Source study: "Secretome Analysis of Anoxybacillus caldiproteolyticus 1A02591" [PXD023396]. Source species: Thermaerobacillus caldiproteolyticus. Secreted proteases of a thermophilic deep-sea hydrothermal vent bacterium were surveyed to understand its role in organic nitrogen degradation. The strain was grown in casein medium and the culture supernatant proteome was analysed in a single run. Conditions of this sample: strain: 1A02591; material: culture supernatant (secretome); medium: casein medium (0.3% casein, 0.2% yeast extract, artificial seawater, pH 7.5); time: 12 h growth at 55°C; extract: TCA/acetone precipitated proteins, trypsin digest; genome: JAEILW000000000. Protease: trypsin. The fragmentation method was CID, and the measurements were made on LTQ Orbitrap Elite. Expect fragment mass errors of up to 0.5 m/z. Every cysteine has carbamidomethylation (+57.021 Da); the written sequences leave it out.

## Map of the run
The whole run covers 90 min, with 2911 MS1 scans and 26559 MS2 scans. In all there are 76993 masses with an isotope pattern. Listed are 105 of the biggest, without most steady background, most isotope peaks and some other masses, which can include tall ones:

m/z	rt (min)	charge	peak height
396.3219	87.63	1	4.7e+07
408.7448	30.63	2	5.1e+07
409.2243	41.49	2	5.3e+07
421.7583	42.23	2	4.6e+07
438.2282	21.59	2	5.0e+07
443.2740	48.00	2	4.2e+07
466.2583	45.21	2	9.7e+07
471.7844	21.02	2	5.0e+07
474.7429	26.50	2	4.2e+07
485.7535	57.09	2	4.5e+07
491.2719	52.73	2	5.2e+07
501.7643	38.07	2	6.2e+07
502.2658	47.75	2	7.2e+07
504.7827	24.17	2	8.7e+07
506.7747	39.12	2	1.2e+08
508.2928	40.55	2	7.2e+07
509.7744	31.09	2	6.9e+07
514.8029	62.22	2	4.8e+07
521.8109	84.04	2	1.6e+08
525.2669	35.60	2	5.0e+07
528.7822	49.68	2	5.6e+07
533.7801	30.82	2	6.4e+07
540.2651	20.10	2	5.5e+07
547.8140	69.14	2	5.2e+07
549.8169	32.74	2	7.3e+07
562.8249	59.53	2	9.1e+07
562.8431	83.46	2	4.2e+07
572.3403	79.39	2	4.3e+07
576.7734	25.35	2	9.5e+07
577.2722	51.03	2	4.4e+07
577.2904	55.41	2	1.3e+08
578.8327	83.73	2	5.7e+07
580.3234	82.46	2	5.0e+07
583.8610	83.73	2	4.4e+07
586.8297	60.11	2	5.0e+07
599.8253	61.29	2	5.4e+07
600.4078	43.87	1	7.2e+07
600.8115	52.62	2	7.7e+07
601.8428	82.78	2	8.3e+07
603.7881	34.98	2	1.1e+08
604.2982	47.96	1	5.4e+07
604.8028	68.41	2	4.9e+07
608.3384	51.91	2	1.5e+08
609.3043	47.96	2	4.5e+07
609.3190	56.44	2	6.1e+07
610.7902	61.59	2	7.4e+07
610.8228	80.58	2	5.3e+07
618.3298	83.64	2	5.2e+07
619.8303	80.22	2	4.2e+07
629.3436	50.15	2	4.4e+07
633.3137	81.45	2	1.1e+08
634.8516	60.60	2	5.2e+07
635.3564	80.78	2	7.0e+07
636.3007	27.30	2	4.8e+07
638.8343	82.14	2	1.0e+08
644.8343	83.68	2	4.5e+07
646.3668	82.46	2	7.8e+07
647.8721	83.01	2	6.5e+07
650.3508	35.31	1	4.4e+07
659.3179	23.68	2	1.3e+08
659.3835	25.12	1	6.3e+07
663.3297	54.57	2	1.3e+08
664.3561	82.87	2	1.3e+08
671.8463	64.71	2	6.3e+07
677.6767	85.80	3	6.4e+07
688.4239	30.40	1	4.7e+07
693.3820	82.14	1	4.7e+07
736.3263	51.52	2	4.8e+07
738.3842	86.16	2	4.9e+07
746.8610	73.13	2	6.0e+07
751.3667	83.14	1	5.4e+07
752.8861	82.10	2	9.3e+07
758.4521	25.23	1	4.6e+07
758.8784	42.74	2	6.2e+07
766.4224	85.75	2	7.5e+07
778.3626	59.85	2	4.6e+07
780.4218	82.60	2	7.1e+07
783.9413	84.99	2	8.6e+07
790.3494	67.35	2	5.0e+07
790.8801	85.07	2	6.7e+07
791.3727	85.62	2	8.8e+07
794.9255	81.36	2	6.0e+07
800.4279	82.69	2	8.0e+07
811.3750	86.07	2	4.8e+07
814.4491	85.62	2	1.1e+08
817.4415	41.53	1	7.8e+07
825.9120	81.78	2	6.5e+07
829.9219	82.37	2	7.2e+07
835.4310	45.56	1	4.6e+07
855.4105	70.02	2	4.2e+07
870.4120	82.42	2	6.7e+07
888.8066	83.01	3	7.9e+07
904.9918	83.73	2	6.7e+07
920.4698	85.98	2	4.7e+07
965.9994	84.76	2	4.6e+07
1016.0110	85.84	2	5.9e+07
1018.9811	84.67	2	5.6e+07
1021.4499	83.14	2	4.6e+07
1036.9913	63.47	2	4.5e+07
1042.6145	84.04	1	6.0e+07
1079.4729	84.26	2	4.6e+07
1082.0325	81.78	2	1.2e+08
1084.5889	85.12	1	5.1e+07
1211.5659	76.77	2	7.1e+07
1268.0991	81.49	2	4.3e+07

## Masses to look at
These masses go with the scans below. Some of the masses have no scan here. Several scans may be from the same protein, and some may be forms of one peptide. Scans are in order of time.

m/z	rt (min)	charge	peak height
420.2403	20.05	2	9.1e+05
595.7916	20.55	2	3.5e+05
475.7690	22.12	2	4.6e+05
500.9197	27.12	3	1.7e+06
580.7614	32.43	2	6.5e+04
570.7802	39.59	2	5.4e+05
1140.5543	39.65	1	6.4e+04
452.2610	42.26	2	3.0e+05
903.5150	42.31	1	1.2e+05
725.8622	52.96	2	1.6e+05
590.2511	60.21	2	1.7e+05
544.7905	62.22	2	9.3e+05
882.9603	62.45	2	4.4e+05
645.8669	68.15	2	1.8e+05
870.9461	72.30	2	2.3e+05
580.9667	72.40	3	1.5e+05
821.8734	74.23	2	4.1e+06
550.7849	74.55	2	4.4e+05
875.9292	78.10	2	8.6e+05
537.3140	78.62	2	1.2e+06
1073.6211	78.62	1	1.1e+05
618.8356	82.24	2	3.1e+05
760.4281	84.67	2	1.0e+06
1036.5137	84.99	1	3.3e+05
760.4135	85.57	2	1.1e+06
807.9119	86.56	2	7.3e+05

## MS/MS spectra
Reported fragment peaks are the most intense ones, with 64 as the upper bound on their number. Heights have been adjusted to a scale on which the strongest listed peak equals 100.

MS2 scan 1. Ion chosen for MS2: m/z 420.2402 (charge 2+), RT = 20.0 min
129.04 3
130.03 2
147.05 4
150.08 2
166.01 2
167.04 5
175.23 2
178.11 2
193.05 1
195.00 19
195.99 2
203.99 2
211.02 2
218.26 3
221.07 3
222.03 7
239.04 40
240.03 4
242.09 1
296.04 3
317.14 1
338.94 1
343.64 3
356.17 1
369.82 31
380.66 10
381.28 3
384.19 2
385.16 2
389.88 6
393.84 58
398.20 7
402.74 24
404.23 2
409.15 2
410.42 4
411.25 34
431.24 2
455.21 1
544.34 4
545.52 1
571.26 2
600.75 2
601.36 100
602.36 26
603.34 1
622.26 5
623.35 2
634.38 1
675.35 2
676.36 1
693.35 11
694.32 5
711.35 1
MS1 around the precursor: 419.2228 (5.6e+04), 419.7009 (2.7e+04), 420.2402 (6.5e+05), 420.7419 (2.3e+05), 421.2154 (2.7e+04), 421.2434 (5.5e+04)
Peak annotations:
y1	147.05
y2	218.26
y4	431.24
y5	544.34
y6	601.36
y7++	369.82
b2	239.04
b3	296.04
b6	622.26
b7	693.35
y1-H2O	129.04
b2-H2O	221.07
b7-H2O	675.35
a4	381.28
prec-H2O++	411.25
y5 isotope	545.52
y6 isotope	602.36
b6 isotope	623.35
b7 isotope	694.32
Putative IDs:
  THGINVAK - confident, 99%
From: VWFA domain-containing protein (HNR31_000427, A0A7V9Z4A2, Thermaerobacillus caldiproteolyticus)

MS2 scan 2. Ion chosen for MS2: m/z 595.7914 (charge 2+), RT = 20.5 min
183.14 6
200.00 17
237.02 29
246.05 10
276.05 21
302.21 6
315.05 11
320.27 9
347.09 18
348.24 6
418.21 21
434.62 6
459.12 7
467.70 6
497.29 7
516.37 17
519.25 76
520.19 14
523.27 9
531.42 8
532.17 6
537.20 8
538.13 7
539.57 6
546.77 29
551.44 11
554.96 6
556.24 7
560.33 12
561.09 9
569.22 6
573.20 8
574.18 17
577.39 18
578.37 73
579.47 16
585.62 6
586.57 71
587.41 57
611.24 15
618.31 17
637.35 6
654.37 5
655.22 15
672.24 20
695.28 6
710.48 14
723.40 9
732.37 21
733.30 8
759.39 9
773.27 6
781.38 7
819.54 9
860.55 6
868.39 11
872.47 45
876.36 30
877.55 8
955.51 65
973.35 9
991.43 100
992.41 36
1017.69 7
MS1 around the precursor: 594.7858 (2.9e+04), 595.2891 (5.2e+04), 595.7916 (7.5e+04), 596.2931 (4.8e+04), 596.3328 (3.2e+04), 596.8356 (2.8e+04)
Peak annotations:
y2	246.05
y3	347.09
y4	418.21
y5	519.25
y6	618.31
y7	732.37
y9	876.36
y10	991.43
y11++	560.33
b2	200.00
b3	315.05
b5	459.12
b6	573.20
b7	672.24
b8	773.27
b2-NH3	183.14
b6-NH3	556.24
b7-H2O	654.37
b7-NH3	655.22
prec-H2O++	586.57
y5 isotope	520.19
y7 isotope	733.30
y9 isotope	877.55
y10 isotope	992.41
Putative IDs:
  AQDGSNVTATAR - confident, 99%
From: VWFA domain-containing protein (HNR31_000427, A0A7V9Z4A2, Thermaerobacillus caldiproteolyticus)

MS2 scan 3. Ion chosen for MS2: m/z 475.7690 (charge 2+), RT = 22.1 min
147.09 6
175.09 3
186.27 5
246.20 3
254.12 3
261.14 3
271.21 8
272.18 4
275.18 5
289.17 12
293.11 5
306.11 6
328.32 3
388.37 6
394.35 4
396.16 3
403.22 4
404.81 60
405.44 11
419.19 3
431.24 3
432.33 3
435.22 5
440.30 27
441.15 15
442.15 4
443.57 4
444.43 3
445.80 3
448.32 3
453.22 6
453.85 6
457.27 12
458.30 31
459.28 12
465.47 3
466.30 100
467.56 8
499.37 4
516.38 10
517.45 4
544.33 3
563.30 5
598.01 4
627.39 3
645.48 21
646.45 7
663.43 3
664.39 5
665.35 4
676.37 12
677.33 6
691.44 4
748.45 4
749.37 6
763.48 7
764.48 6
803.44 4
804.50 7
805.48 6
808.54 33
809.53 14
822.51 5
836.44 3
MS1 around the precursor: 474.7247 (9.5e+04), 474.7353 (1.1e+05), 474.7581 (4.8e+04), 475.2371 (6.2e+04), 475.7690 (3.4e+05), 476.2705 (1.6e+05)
Peak annotations:
y1	147.09
y2	275.18
y3	388.37
y4	516.38
y5	645.48
y6	808.54
y6++	404.81
y7++	440.30
b3	306.11
b4	435.22
b5	563.30
b6	676.37
b7	804.50
y4-NH3	499.37
y5-H2O	627.39
b3-NH3	289.17
prec-H2O++	466.30
y4 isotope	517.45
y5 isotope	646.45
b6 isotope	677.33
y6 isotope	809.53
Putative IDs:
  AAYEQLKK - confident, 99%
From: Adenosylmethionine-8-amino-7-oxononanoate aminotransferase (HNR31_002877, A0A7V9Z8P2, Thermaerobacillus caldiproteolyticus)

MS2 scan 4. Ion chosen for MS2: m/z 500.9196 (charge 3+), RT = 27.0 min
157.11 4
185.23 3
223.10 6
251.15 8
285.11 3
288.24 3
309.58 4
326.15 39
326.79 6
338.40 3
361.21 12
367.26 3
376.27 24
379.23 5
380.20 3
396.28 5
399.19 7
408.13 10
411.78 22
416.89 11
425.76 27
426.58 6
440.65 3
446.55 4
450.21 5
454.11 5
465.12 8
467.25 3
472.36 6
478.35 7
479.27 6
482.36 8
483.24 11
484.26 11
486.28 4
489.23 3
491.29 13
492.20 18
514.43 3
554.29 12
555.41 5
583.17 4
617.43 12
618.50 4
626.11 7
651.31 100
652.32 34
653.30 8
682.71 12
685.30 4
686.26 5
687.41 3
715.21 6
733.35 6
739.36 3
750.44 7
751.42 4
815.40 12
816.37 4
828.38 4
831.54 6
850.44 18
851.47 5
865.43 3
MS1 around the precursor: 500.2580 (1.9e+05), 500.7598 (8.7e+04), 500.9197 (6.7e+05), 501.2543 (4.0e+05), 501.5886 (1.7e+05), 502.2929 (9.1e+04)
Peak annotations: none made
Putative IDs: no peptide assigned

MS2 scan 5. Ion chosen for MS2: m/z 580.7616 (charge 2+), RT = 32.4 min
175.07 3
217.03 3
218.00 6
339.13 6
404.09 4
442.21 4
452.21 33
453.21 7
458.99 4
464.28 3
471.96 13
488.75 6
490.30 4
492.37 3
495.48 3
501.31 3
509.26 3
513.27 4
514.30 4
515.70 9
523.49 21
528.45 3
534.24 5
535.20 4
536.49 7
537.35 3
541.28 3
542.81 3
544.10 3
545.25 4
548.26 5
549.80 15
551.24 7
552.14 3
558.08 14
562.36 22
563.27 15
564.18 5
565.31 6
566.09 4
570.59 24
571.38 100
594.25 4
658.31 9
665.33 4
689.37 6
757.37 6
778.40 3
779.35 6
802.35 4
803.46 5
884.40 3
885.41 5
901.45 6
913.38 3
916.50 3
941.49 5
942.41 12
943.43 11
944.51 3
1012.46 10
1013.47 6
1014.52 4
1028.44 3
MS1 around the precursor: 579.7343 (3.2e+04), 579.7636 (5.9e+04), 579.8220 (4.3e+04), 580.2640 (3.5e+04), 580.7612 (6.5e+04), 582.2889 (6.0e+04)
Peak annotations:
y4	442.21
y6	658.31
y7	757.37
b2	218.00
b3	404.09
prec-H2O++	571.38
Putative IDs:
  GCWVTDHTGK - leaning, 80%
  something unlisted - doubtful, 20%
From: Adenosylmethionine-8-amino-7-oxononanoate aminotransferase (HNR31_002877, A0A7V9Z8P2, Thermaerobacillus caldiproteolyticus), if the peptide is right

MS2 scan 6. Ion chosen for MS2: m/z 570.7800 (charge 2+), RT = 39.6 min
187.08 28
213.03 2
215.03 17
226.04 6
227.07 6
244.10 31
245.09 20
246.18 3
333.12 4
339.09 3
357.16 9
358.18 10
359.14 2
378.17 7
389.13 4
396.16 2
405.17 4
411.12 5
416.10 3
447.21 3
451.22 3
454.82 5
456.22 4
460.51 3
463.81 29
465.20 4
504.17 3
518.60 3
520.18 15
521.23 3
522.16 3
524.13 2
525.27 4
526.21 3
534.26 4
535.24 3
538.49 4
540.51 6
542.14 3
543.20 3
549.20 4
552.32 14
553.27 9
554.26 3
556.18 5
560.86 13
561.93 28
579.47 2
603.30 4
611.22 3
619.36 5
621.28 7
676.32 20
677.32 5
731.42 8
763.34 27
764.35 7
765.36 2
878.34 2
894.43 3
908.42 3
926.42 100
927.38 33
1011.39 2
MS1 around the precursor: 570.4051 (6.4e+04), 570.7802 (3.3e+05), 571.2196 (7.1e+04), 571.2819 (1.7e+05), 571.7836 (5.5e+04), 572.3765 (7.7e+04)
Peak annotations:
y3	405.17
y4	520.18
y5	619.36
y6	676.32
y7	763.34
y8	926.42
y8++	463.81
b2	215.03
b3	378.17
b4	465.20
b6	621.28
y8-H2O	908.42
b4-H2O	447.21
b5-H2O	504.17
b6-H2O	603.30
a2	187.08
prec-H2O++	561.93
y4 isotope	521.23
y6 isotope	677.32
y7 isotope	764.35
y8 isotope	927.38
Putative IDs:
  TIYSGVDTER - confident, 99%
From: Spore coat protein SA (HNR31_002891, A0A7W0BYU9, Thermaerobacillus caldiproteolyticus)

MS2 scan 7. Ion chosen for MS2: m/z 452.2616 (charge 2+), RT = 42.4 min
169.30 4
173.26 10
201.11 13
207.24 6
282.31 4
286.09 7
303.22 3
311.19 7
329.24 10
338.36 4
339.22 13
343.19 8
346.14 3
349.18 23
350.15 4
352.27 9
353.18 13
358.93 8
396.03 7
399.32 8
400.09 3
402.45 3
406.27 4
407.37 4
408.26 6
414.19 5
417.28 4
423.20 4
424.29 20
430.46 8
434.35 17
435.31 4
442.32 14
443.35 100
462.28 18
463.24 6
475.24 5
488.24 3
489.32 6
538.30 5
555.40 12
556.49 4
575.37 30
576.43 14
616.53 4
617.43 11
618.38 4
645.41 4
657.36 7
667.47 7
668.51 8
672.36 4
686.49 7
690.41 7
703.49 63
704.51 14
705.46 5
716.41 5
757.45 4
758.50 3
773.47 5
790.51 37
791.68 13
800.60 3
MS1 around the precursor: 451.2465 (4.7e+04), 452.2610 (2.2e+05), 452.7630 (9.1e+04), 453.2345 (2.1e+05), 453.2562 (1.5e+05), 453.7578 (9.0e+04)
Peak annotations:
y3	349.18
y4	462.28
y5	575.37
y6	703.49
y6++	352.27
y7	790.51
b2	201.11
b3	329.24
b4	442.32
b5	555.40
b7	757.45
y6-NH3	686.49
y7-NH3	773.47
b3-H2O	311.19
b4-H2O	424.29
b5-NH3	538.30
a2	173.26
prec-H2O++	443.35
y3 isotope	350.15
y4 isotope	463.24
b5 isotope	556.49
y5 isotope	576.43
y6 isotope	704.51
y7 isotope	791.68
Putative IDs:
  ISQILSDK - confident, 99%
From: Spore coat protein SA (HNR31_002891, A0A7W0BYU9, Thermaerobacillus caldiproteolyticus)

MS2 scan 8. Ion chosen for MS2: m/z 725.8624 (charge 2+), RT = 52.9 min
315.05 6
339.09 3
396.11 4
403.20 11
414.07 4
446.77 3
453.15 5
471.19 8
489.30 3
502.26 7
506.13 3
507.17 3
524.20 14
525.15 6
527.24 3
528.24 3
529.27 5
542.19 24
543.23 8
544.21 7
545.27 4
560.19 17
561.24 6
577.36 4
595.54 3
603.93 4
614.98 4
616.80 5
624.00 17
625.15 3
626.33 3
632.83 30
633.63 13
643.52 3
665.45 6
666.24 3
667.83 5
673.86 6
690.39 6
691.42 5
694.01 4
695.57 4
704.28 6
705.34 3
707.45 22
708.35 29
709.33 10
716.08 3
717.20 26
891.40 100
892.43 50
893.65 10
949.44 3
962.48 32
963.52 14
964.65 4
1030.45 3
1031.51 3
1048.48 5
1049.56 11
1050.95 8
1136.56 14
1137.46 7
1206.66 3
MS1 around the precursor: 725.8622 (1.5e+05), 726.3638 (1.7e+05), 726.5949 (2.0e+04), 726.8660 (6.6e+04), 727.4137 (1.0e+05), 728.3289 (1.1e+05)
Peak annotations:
y3	403.20
y4	502.26
y5	665.45
y7	891.40
y8	962.48
y9	1049.56
y10	1136.56
y11++	632.83
b3	315.05
b5	489.30
b6	560.19
b9	949.44
b10	1048.48
y11-H2O++	624.00
b5-H2O	471.19
b6-H2O	542.19
b10-H2O	1030.45
b6 isotope	561.24
y7 isotope	892.43
y8 isotope	963.52
y10 isotope	1137.46
Putative IDs:
  SVQSSAPEYVEVR - confident, 99%
From: VWFA domain-containing protein (HNR31_000427, A0A7V9Z4A2, Thermaerobacillus caldiproteolyticus)

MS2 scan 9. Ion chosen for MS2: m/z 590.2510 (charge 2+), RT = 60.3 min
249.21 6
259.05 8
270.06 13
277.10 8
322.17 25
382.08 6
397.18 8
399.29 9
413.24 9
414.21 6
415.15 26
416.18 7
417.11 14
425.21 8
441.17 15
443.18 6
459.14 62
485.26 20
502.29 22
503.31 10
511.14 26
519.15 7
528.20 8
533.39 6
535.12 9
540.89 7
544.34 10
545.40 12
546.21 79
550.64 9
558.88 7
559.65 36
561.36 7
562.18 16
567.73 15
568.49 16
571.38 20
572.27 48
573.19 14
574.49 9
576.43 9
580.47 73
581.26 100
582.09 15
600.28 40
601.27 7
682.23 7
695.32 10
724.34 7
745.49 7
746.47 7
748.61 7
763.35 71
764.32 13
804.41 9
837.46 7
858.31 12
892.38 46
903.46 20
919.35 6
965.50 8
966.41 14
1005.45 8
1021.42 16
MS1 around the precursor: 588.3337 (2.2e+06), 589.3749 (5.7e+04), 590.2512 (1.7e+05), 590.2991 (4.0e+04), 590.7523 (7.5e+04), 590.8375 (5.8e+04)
Peak annotations:
y2	322.17
y3	485.26
y4	600.28
y5	763.35
y5++	382.08
y6	892.38
y7	1021.42
y7++	511.14
b4	417.11
b6	695.32
b7	858.31
b8	1005.45
b3-H2O	270.06
b5-H2O	562.18
prec-H2O++	581.26
y4 isotope	601.27
y5 isotope	764.32
Putative IDs:
  GTEEYDYFR - confident, 99%
From: Adenosylmethionine-8-amino-7-oxononanoate aminotransferase (HNR31_002877, A0A7V9Z8P2, Thermaerobacillus caldiproteolyticus)

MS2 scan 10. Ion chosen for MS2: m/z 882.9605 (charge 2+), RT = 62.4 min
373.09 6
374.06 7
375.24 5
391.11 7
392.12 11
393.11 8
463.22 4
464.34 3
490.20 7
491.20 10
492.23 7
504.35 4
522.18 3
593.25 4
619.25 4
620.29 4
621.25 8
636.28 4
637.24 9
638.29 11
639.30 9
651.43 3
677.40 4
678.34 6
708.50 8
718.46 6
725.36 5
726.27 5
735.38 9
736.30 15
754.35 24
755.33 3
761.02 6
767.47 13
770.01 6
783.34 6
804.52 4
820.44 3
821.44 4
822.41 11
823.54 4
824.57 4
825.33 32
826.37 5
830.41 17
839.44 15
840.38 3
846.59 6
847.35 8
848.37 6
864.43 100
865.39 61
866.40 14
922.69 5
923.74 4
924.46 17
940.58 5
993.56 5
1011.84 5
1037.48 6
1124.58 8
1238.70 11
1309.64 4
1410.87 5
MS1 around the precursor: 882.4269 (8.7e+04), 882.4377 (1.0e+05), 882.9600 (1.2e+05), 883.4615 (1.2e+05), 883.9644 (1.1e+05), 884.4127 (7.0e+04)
Peak annotations:
y6	639.30
y7	754.35
y8	825.33
y9	924.46
y10	1037.48
y11	1124.58
y12	1238.70
y13	1309.64
y15++	770.01
b9	940.58
y6-H2O	621.25
y7-H2O	736.30
b9-H2O	922.69
b10-H2O	993.56
y7 isotope	755.33
y8 isotope	826.37
Putative IDs:
  ILQTANSLVAN(+0.98)GGTNYK - fairly confident, 95%
From: VWFA domain-containing protein (HNR31_000427, A0A7V9Z4A2, Thermaerobacillus caldiproteolyticus)

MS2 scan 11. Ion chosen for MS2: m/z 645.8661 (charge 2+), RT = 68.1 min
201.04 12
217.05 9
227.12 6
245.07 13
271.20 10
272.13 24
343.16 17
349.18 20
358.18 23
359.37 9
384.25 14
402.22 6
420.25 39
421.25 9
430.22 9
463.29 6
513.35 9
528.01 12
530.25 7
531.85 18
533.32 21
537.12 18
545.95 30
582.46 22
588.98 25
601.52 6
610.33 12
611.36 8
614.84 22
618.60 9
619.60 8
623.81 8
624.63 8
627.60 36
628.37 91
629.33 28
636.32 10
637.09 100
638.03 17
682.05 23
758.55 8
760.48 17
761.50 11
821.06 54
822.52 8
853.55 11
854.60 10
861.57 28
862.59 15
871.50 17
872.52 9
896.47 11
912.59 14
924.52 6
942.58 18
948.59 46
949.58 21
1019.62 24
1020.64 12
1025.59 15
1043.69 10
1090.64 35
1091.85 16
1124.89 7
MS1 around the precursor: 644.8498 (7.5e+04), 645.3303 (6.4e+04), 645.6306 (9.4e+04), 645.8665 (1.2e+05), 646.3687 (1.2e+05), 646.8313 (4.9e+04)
Peak annotations:
y3	349.18
y4	420.25
y5	533.32
y7	760.48
y8	861.57
y9	948.59
y10	1019.62
y11	1090.64
y11++	545.95
b2	201.04
b3	272.13
b4	343.16
b5	430.22
b8	758.55
b9	871.50
b10	942.58
b11	1043.69
b6-H2O	513.35
b9-H2O	853.55
b10-H2O	924.52
b11-H2O	1025.59
prec-H2O++	637.09
y4 isotope	421.25
y7 isotope	761.50
y8 isotope	862.59
b9 isotope	872.52
y9 isotope	949.58
y10 isotope	1020.64
Putative IDs:
  SLAASTNLLATTK - confident, 99%
From: VWFA domain-containing protein (HNR31_000427, A0A7V9Z4A2, Thermaerobacillus caldiproteolyticus)

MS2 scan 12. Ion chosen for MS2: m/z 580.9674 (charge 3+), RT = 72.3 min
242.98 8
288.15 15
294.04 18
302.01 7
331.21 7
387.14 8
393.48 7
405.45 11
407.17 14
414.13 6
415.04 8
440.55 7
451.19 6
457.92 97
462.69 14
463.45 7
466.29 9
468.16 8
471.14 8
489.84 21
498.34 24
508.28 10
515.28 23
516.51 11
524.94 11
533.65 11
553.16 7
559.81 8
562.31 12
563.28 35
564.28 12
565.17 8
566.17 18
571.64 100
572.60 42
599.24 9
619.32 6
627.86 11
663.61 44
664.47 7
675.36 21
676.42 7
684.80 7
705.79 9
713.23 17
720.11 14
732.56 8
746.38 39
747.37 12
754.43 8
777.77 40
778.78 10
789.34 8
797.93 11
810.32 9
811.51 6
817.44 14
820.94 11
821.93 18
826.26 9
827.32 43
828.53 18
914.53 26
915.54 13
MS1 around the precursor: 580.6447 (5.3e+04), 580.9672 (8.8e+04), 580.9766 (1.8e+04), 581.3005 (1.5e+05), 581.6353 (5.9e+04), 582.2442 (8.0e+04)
Peak annotations:
y3	331.21
y5	515.28
y6	675.36
y7	746.38
y8	817.44
y9	914.53
y9++	457.92
y12++	571.64
b5	599.24
b7	713.23
b8	827.32
b8++	414.13
b9++	462.69
b11++	533.65
b14++	705.79
b16++	797.93
b10++ or y5-NH3	498.34
y6 isotope	676.42
y7 isotope	747.37
y9 isotope	915.54
Putative IDs:
  HVNTFGGNPAACALALK - confident, 99%
From: Adenosylmethionine-8-amino-7-oxononanoate aminotransferase (HNR31_002877, A0A7V9Z8P2, Thermaerobacillus caldiproteolyticus)

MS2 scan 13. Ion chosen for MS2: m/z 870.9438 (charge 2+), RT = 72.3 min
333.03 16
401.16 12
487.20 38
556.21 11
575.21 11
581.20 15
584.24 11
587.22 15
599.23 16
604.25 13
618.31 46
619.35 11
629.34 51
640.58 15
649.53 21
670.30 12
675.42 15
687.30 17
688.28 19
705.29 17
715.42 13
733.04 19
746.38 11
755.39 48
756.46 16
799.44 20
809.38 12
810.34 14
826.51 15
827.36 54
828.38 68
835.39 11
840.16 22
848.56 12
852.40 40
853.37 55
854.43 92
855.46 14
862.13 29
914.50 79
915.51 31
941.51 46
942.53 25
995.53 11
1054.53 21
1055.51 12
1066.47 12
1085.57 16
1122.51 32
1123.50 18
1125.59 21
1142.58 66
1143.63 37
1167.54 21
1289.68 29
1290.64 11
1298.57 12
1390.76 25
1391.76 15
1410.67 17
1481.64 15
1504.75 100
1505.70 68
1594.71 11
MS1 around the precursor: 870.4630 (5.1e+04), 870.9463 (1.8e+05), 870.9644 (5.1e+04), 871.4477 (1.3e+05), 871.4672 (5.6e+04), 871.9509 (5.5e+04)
Same neutral mass as scan 12, in a different charge state and at about the same time. The peaks in common include that scan's b5, b8, y6, y7 and y9.
Peak annotations:
y6	675.42
y7	746.38
y9	914.50
y11	1085.57
y12	1142.58
y13	1289.68
y14	1390.76
y15	1504.75
b5	599.23
b8	827.36
b10	995.53
b11	1066.47
b14	1410.67
b15	1481.64
b16	1594.71
y12-NH3	1125.59
b5-H2O	581.20
b8-H2O	809.38
b8-NH3	810.34
y8-H2O or a8	799.44
prec-H2O++	862.13
y9 isotope	915.51
y12 isotope	1143.63
y13 isotope	1290.64
y14 isotope	1391.76
y15 isotope	1505.70
Putative IDs:
  HVNTFGGNPAACALALK - confident, 99%
From: Adenosylmethionine-8-amino-7-oxononanoate aminotransferase (HNR31_002877, A0A7V9Z8P2, Thermaerobacillus caldiproteolyticus)

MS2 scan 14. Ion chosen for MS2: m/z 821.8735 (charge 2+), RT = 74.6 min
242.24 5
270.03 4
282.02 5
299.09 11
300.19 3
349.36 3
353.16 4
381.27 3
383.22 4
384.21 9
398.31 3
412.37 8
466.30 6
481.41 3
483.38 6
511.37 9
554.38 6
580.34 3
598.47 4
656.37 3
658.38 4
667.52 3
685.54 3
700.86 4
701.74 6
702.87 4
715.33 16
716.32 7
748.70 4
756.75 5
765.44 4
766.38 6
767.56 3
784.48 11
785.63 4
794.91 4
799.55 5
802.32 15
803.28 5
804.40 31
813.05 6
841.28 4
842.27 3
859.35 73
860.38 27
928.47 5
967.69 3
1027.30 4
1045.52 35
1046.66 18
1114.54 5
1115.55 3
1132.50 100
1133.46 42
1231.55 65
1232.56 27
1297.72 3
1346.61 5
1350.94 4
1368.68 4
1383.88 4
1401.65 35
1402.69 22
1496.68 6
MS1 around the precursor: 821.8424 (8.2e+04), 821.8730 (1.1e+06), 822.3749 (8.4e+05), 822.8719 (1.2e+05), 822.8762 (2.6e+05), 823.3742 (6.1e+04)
Peak annotations: none made
Putative IDs: no peptide assigned

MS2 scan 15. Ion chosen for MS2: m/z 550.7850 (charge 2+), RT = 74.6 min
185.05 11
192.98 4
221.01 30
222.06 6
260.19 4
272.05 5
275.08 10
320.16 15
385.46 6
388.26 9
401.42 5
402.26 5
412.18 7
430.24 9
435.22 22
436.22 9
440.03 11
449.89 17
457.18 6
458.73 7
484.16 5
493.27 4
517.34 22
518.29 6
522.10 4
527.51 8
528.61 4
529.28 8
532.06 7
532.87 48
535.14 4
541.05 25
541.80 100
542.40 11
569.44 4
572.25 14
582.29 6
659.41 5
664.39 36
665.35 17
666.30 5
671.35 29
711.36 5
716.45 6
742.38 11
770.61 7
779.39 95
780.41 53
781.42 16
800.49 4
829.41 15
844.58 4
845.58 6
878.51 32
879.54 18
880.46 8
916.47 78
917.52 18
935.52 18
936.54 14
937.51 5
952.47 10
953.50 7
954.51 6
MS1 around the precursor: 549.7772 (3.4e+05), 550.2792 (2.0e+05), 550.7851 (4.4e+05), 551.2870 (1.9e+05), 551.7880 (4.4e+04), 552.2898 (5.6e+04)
Peak annotations:
y3	457.18
y4	572.25
y5	671.35
y6	742.38
y7	829.41
y8	916.47
y8++	458.73
b2	185.05
b3	272.05
b5	430.24
b6	529.28
y8-H2O++	449.89
b5-H2O	412.18
prec-H2O++	541.80
y8 isotope	917.52
Putative IDs:
  ALSSAVDYFK - confident, 99%
From: VWFA domain-containing protein (HNR31_000427, A0A7V9Z4A2, Thermaerobacillus caldiproteolyticus)

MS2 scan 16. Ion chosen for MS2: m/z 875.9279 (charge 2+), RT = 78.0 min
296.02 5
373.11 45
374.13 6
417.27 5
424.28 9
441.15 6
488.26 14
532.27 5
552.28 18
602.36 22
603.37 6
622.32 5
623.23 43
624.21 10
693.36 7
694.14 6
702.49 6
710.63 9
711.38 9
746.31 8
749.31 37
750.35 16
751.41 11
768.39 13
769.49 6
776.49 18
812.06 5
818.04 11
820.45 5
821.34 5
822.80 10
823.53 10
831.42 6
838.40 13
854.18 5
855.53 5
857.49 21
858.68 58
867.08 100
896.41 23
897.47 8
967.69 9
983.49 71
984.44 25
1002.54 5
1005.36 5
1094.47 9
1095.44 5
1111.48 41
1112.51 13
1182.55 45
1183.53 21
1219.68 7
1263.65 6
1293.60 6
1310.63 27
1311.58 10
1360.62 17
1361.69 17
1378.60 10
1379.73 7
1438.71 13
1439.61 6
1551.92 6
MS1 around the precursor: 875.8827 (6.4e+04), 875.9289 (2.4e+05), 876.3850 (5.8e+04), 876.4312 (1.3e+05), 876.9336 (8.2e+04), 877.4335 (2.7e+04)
Peak annotations:
y3	373.11
y4	488.26
y5	602.36
y6	749.31
y7	896.41
y8	983.49
y9	1111.48
y10	1182.55
y11	1310.63
y12	1438.71
y13++	776.49
y14++	812.06
b4	441.15
b7	768.39
b8	855.53
b9	1002.54
b11	1263.65
b12	1378.60
y9-NH3	1094.47
y11-NH3	1293.60
b3-NH3	296.02
b4-NH3	424.28
b5-NH3	552.28
b6-H2O	622.32
b6-NH3	623.23
b8-NH3	838.40
b12-H2O	1360.62
b12-NH3	1361.69
prec-H2O++	867.08
y3 isotope	374.13
y5 isotope	603.37
b6-NH3 isotope	624.21
b7 isotope	769.49
y7 isotope	897.47
y9-NH3 isotope	1095.44
y9 isotope	1112.51
y10 isotope	1183.53
y11 isotope	1311.58
b12 isotope	1379.73
y12 isotope	1439.61
Putative IDs:
  QALQQAQSFFNDPTR - confident, 99%
From: VWFA domain-containing protein (HNR31_000427, A0A7V9Z4A2, Thermaerobacillus caldiproteolyticus)

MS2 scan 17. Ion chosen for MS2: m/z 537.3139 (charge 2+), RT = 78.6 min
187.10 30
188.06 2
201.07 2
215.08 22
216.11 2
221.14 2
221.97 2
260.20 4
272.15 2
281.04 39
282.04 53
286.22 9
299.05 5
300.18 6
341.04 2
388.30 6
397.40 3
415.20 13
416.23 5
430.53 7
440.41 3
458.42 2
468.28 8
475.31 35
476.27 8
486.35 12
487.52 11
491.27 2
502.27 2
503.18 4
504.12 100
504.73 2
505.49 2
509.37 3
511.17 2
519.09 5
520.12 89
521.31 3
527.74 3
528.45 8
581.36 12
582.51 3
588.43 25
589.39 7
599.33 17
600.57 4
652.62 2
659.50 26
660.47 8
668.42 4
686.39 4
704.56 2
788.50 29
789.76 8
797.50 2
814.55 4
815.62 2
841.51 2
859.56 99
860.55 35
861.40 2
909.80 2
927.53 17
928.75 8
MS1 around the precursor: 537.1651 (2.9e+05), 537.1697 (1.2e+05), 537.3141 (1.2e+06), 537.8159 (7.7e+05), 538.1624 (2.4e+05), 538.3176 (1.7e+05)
Peak annotations:
y2	260.20
y3	388.30
y4	475.31
y5	588.43
y6	659.50
y7	788.50
y8	859.56
b2	215.08
b3	286.22
b4	415.20
b5	486.35
b6	599.33
b7	686.39
b8	814.55
b9	927.53
y8-H2O	841.51
b4-H2O	397.40
b5-H2O	468.28
b6-H2O	581.36
b7-H2O	668.42
a2	187.10
prec-H2O++	528.45
y4 isotope	476.27
b6-H2O isotope	582.51
y5 isotope	589.39
y6 isotope	660.47
b8 isotope	815.62
y8 isotope	860.55
Putative IDs:
  TLAEALSQIK - confident, 99%
From: Adenosylmethionine-8-amino-7-oxononanoate aminotransferase (HNR31_002877, A0A7V9Z8P2, Thermaerobacillus caldiproteolyticus)

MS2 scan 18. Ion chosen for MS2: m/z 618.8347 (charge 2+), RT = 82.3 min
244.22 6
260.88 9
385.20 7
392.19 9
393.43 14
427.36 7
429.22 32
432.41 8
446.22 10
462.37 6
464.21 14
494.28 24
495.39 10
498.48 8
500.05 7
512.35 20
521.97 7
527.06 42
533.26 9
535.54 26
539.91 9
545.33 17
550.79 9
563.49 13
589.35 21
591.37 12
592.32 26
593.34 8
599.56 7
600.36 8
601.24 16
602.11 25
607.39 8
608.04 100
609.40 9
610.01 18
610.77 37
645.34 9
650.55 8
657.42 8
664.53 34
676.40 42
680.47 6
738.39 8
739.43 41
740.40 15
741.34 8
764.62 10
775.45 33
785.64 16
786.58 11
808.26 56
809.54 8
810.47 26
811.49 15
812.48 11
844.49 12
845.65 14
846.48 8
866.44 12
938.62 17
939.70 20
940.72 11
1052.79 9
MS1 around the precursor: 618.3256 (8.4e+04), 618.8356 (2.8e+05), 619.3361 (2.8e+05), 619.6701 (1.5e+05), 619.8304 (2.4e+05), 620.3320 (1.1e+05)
Peak annotations:
y4	429.22
y5	592.32
y6	739.43
y7	810.47
y9++	527.06
b4	427.36
b5	498.48
b6	645.34
prec-H2O++	610.01
prec-NH3++	610.77
y5 isotope	593.34
y6 isotope	740.40
y7 isotope	811.49
Putative IDs:
  IAIEAFYPNAK - confident, 99%
From: Heme oxygenase (HNR31_001849, A0A7W0BXZ2, Thermaerobacillus caldiproteolyticus)

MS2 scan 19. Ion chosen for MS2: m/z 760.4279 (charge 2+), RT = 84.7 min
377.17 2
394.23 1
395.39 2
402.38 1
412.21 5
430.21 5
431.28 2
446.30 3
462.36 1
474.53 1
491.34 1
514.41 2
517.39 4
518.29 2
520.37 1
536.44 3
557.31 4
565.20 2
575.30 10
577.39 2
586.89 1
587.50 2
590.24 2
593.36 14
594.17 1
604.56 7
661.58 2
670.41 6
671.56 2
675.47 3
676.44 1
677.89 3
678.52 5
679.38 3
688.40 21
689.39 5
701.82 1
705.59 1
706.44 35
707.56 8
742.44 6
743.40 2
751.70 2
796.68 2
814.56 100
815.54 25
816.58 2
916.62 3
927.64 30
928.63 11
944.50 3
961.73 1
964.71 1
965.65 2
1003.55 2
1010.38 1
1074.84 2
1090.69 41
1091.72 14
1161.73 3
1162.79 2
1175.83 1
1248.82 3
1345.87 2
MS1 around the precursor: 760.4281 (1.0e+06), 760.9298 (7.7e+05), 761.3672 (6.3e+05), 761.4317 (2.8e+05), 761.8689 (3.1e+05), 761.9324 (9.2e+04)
Peak annotations:
y4	446.30
y5	517.39
y6	604.56
y8	814.56
y9	927.64
y10	1090.69
y11	1161.73
y12	1248.82
y13++	675.47
b5	430.21
b6	593.36
b7	706.44
b9	916.62
b5-H2O	412.21
b6-H2O	575.30
b7-H2O	688.40
a7	678.52
b5 isotope	431.28
b6 isotope	594.17
b7-H2O isotope	689.39
b7 isotope	707.56
y8 isotope	815.54
y9 isotope	928.63
y10 isotope	1091.72
y11 isotope	1162.79
Putative IDs:
  GITSAYLPLSATAVR - confident, 99%
From: Adenosylmethionine-8-amino-7-oxononanoate aminotransferase (HNR31_002877, A0A7V9Z8P2, Thermaerobacillus caldiproteolyticus)

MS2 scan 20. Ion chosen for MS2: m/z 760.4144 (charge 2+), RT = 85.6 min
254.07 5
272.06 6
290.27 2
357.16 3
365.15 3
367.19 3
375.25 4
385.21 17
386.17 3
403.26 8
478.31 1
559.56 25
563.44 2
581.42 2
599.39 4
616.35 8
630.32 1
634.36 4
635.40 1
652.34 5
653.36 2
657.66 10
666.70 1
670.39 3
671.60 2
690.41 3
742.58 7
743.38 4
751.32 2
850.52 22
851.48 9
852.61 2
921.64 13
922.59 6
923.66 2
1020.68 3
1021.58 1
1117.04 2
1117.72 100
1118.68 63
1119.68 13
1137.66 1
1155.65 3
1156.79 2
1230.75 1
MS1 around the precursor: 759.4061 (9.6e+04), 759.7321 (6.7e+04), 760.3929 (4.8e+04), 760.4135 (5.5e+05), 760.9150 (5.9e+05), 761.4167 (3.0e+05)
Peak annotations:
y3	365.15
y4	478.31
y7	850.52
y8	921.64
y9	1020.68
y10	1117.72
y10++	559.56
b3	290.27
b4	403.26
b6	599.39
b7	670.39
b11	1155.65
y12-H2O++	657.66
b3-H2O	272.06
b4-H2O	385.21
b6-H2O	581.42
b7-H2O	652.34
b11-H2O	1137.66
a4	375.25
b4-H2O isotope	386.17
b7-H2O isotope	653.36
y7 isotope	851.48
y8 isotope	922.59
y9 isotope	1021.58
y10 isotope	1118.68
b11 isotope	1156.79
Putative IDs:
  TSTLPVAPQFISMK - confident, 99%
From: VWFA domain-containing protein (HNR31_000427, A0A7V9Z4A2, Thermaerobacillus caldiproteolyticus)

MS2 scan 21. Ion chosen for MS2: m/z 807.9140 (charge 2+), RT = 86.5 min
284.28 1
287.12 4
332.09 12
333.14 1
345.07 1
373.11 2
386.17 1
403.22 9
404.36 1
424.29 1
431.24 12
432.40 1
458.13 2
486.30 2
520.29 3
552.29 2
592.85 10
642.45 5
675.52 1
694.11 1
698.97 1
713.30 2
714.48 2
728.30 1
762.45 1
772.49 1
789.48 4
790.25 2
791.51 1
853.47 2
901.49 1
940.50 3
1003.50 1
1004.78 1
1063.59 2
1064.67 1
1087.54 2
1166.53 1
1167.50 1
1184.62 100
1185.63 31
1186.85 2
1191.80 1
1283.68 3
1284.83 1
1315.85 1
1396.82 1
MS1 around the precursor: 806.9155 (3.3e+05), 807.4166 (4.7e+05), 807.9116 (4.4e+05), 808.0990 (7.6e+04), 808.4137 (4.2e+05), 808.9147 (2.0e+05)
Peak annotations:
y3	424.29
y4	552.29
y8	940.50
y10	1184.62
y10++	592.85
y11	1283.68
y11++	642.45
b3	332.09
b4	431.24
b7	762.45
b10	1063.59
a4	403.22
b4 isotope	432.40
b10 isotope	1064.67
y10 isotope	1185.63
y11 isotope	1284.83
Putative IDs:
  FALVPFSSDVQYNK - confident, 99%
From: VWFA domain-containing protein (HNR31_000427, A0A7V9Z4A2, Thermaerobacillus caldiproteolyticus)

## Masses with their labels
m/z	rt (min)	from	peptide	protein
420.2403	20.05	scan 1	THGINVAK	VWFA domain-containing protein (A0A7V9Z4A2)
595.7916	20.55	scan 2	AQDGSNVTATAR	VWFA domain-containing protein (A0A7V9Z4A2)
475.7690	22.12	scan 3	AAYEQLKK	Adenosylmethionine-8-amino-7-oxononanoate aminotransferase (A0A7V9Z8P2)
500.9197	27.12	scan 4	unassigned	-
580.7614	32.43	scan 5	GCWVTDHTGK (uncertain)	Adenosylmethionine-8-amino-7-oxononanoate aminotransferase (A0A7V9Z8P2), if the peptide is right
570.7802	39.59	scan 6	TIYSGVDTER	Spore coat protein SA (A0A7W0BYU9)
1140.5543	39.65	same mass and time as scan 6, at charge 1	TIYSGVDTER	Spore coat protein SA (A0A7W0BYU9)
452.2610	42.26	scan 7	ISQILSDK	Spore coat protein SA (A0A7W0BYU9)
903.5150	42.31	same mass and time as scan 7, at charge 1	ISQILSDK	Spore coat protein SA (A0A7W0BYU9)
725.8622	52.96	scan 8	SVQSSAPEYVEVR	VWFA domain-containing protein (A0A7V9Z4A2)
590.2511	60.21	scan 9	GTEEYDYFR	Adenosylmethionine-8-amino-7-oxononanoate aminotransferase (A0A7V9Z8P2)
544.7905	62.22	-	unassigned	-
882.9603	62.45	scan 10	ILQTANSLVAN(+0.98)GGTNYK	VWFA domain-containing protein (A0A7V9Z4A2)
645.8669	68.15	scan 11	SLAASTNLLATTK	VWFA domain-containing protein (A0A7V9Z4A2)
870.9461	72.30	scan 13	HVNTFGGNPAACALALK	Adenosylmethionine-8-amino-7-oxononanoate aminotransferase (A0A7V9Z8P2)
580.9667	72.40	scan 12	HVNTFGGNPAACALALK	Adenosylmethionine-8-amino-7-oxononanoate aminotransferase (A0A7V9Z8P2)
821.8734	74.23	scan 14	unassigned	-
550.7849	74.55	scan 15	ALSSAVDYFK	VWFA domain-containing protein (A0A7V9Z4A2)
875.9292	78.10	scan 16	QALQQAQSFFNDPTR	VWFA domain-containing protein (A0A7V9Z4A2)
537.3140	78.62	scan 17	TLAEALSQIK	Adenosylmethionine-8-amino-7-oxononanoate aminotransferase (A0A7V9Z8P2)
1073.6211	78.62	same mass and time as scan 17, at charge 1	TLAEALSQIK	Adenosylmethionine-8-amino-7-oxononanoate aminotransferase (A0A7V9Z8P2)
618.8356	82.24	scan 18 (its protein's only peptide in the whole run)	IAIEAFYPNAK	Heme oxygenase (A0A7W0BXZ2) (rests on one peptide)
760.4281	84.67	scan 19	GITSAYLPLSATAVR	Adenosylmethionine-8-amino-7-oxononanoate aminotransferase (A0A7V9Z8P2)
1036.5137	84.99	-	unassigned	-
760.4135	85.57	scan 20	TSTLPVAPQFISMK	VWFA domain-containing protein (A0A7V9Z4A2)
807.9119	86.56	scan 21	FALVPFSSDVQYNK	VWFA domain-containing protein (A0A7V9Z4A2)

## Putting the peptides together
- Scans 1, 2, 8, 10, 11, 15, 16, 20 and 21: 9 peptides of VWFA domain-containing protein (HNR31_000427, A0A7V9Z4A2, Thermaerobacillus caldiproteolyticus). These scans cover residues 107-116, 125-138, 156-187, 272-279, 571-584, 608-620, 821-832 and 880-892 of its 947 residues.
- Scans 3, 9, 12, 13, 17 and 19: 5 peptides of Adenosylmethionine-8-amino-7-oxononanoate aminotransferase (HNR31_002877, A0A7V9Z8P2, Thermaerobacillus caldiproteolyticus). These scans cover residues 71-78, 282-296, 305-330 and 441-450 of its 450 residues. Scan 5 may belong here too.
- Scans 6 and 7: 2 peptides of Spore coat protein SA (HNR31_002891, A0A7W0BYU9, Thermaerobacillus caldiproteolyticus). These scans cover residues 160-169 and 338-345 of its 571 residues.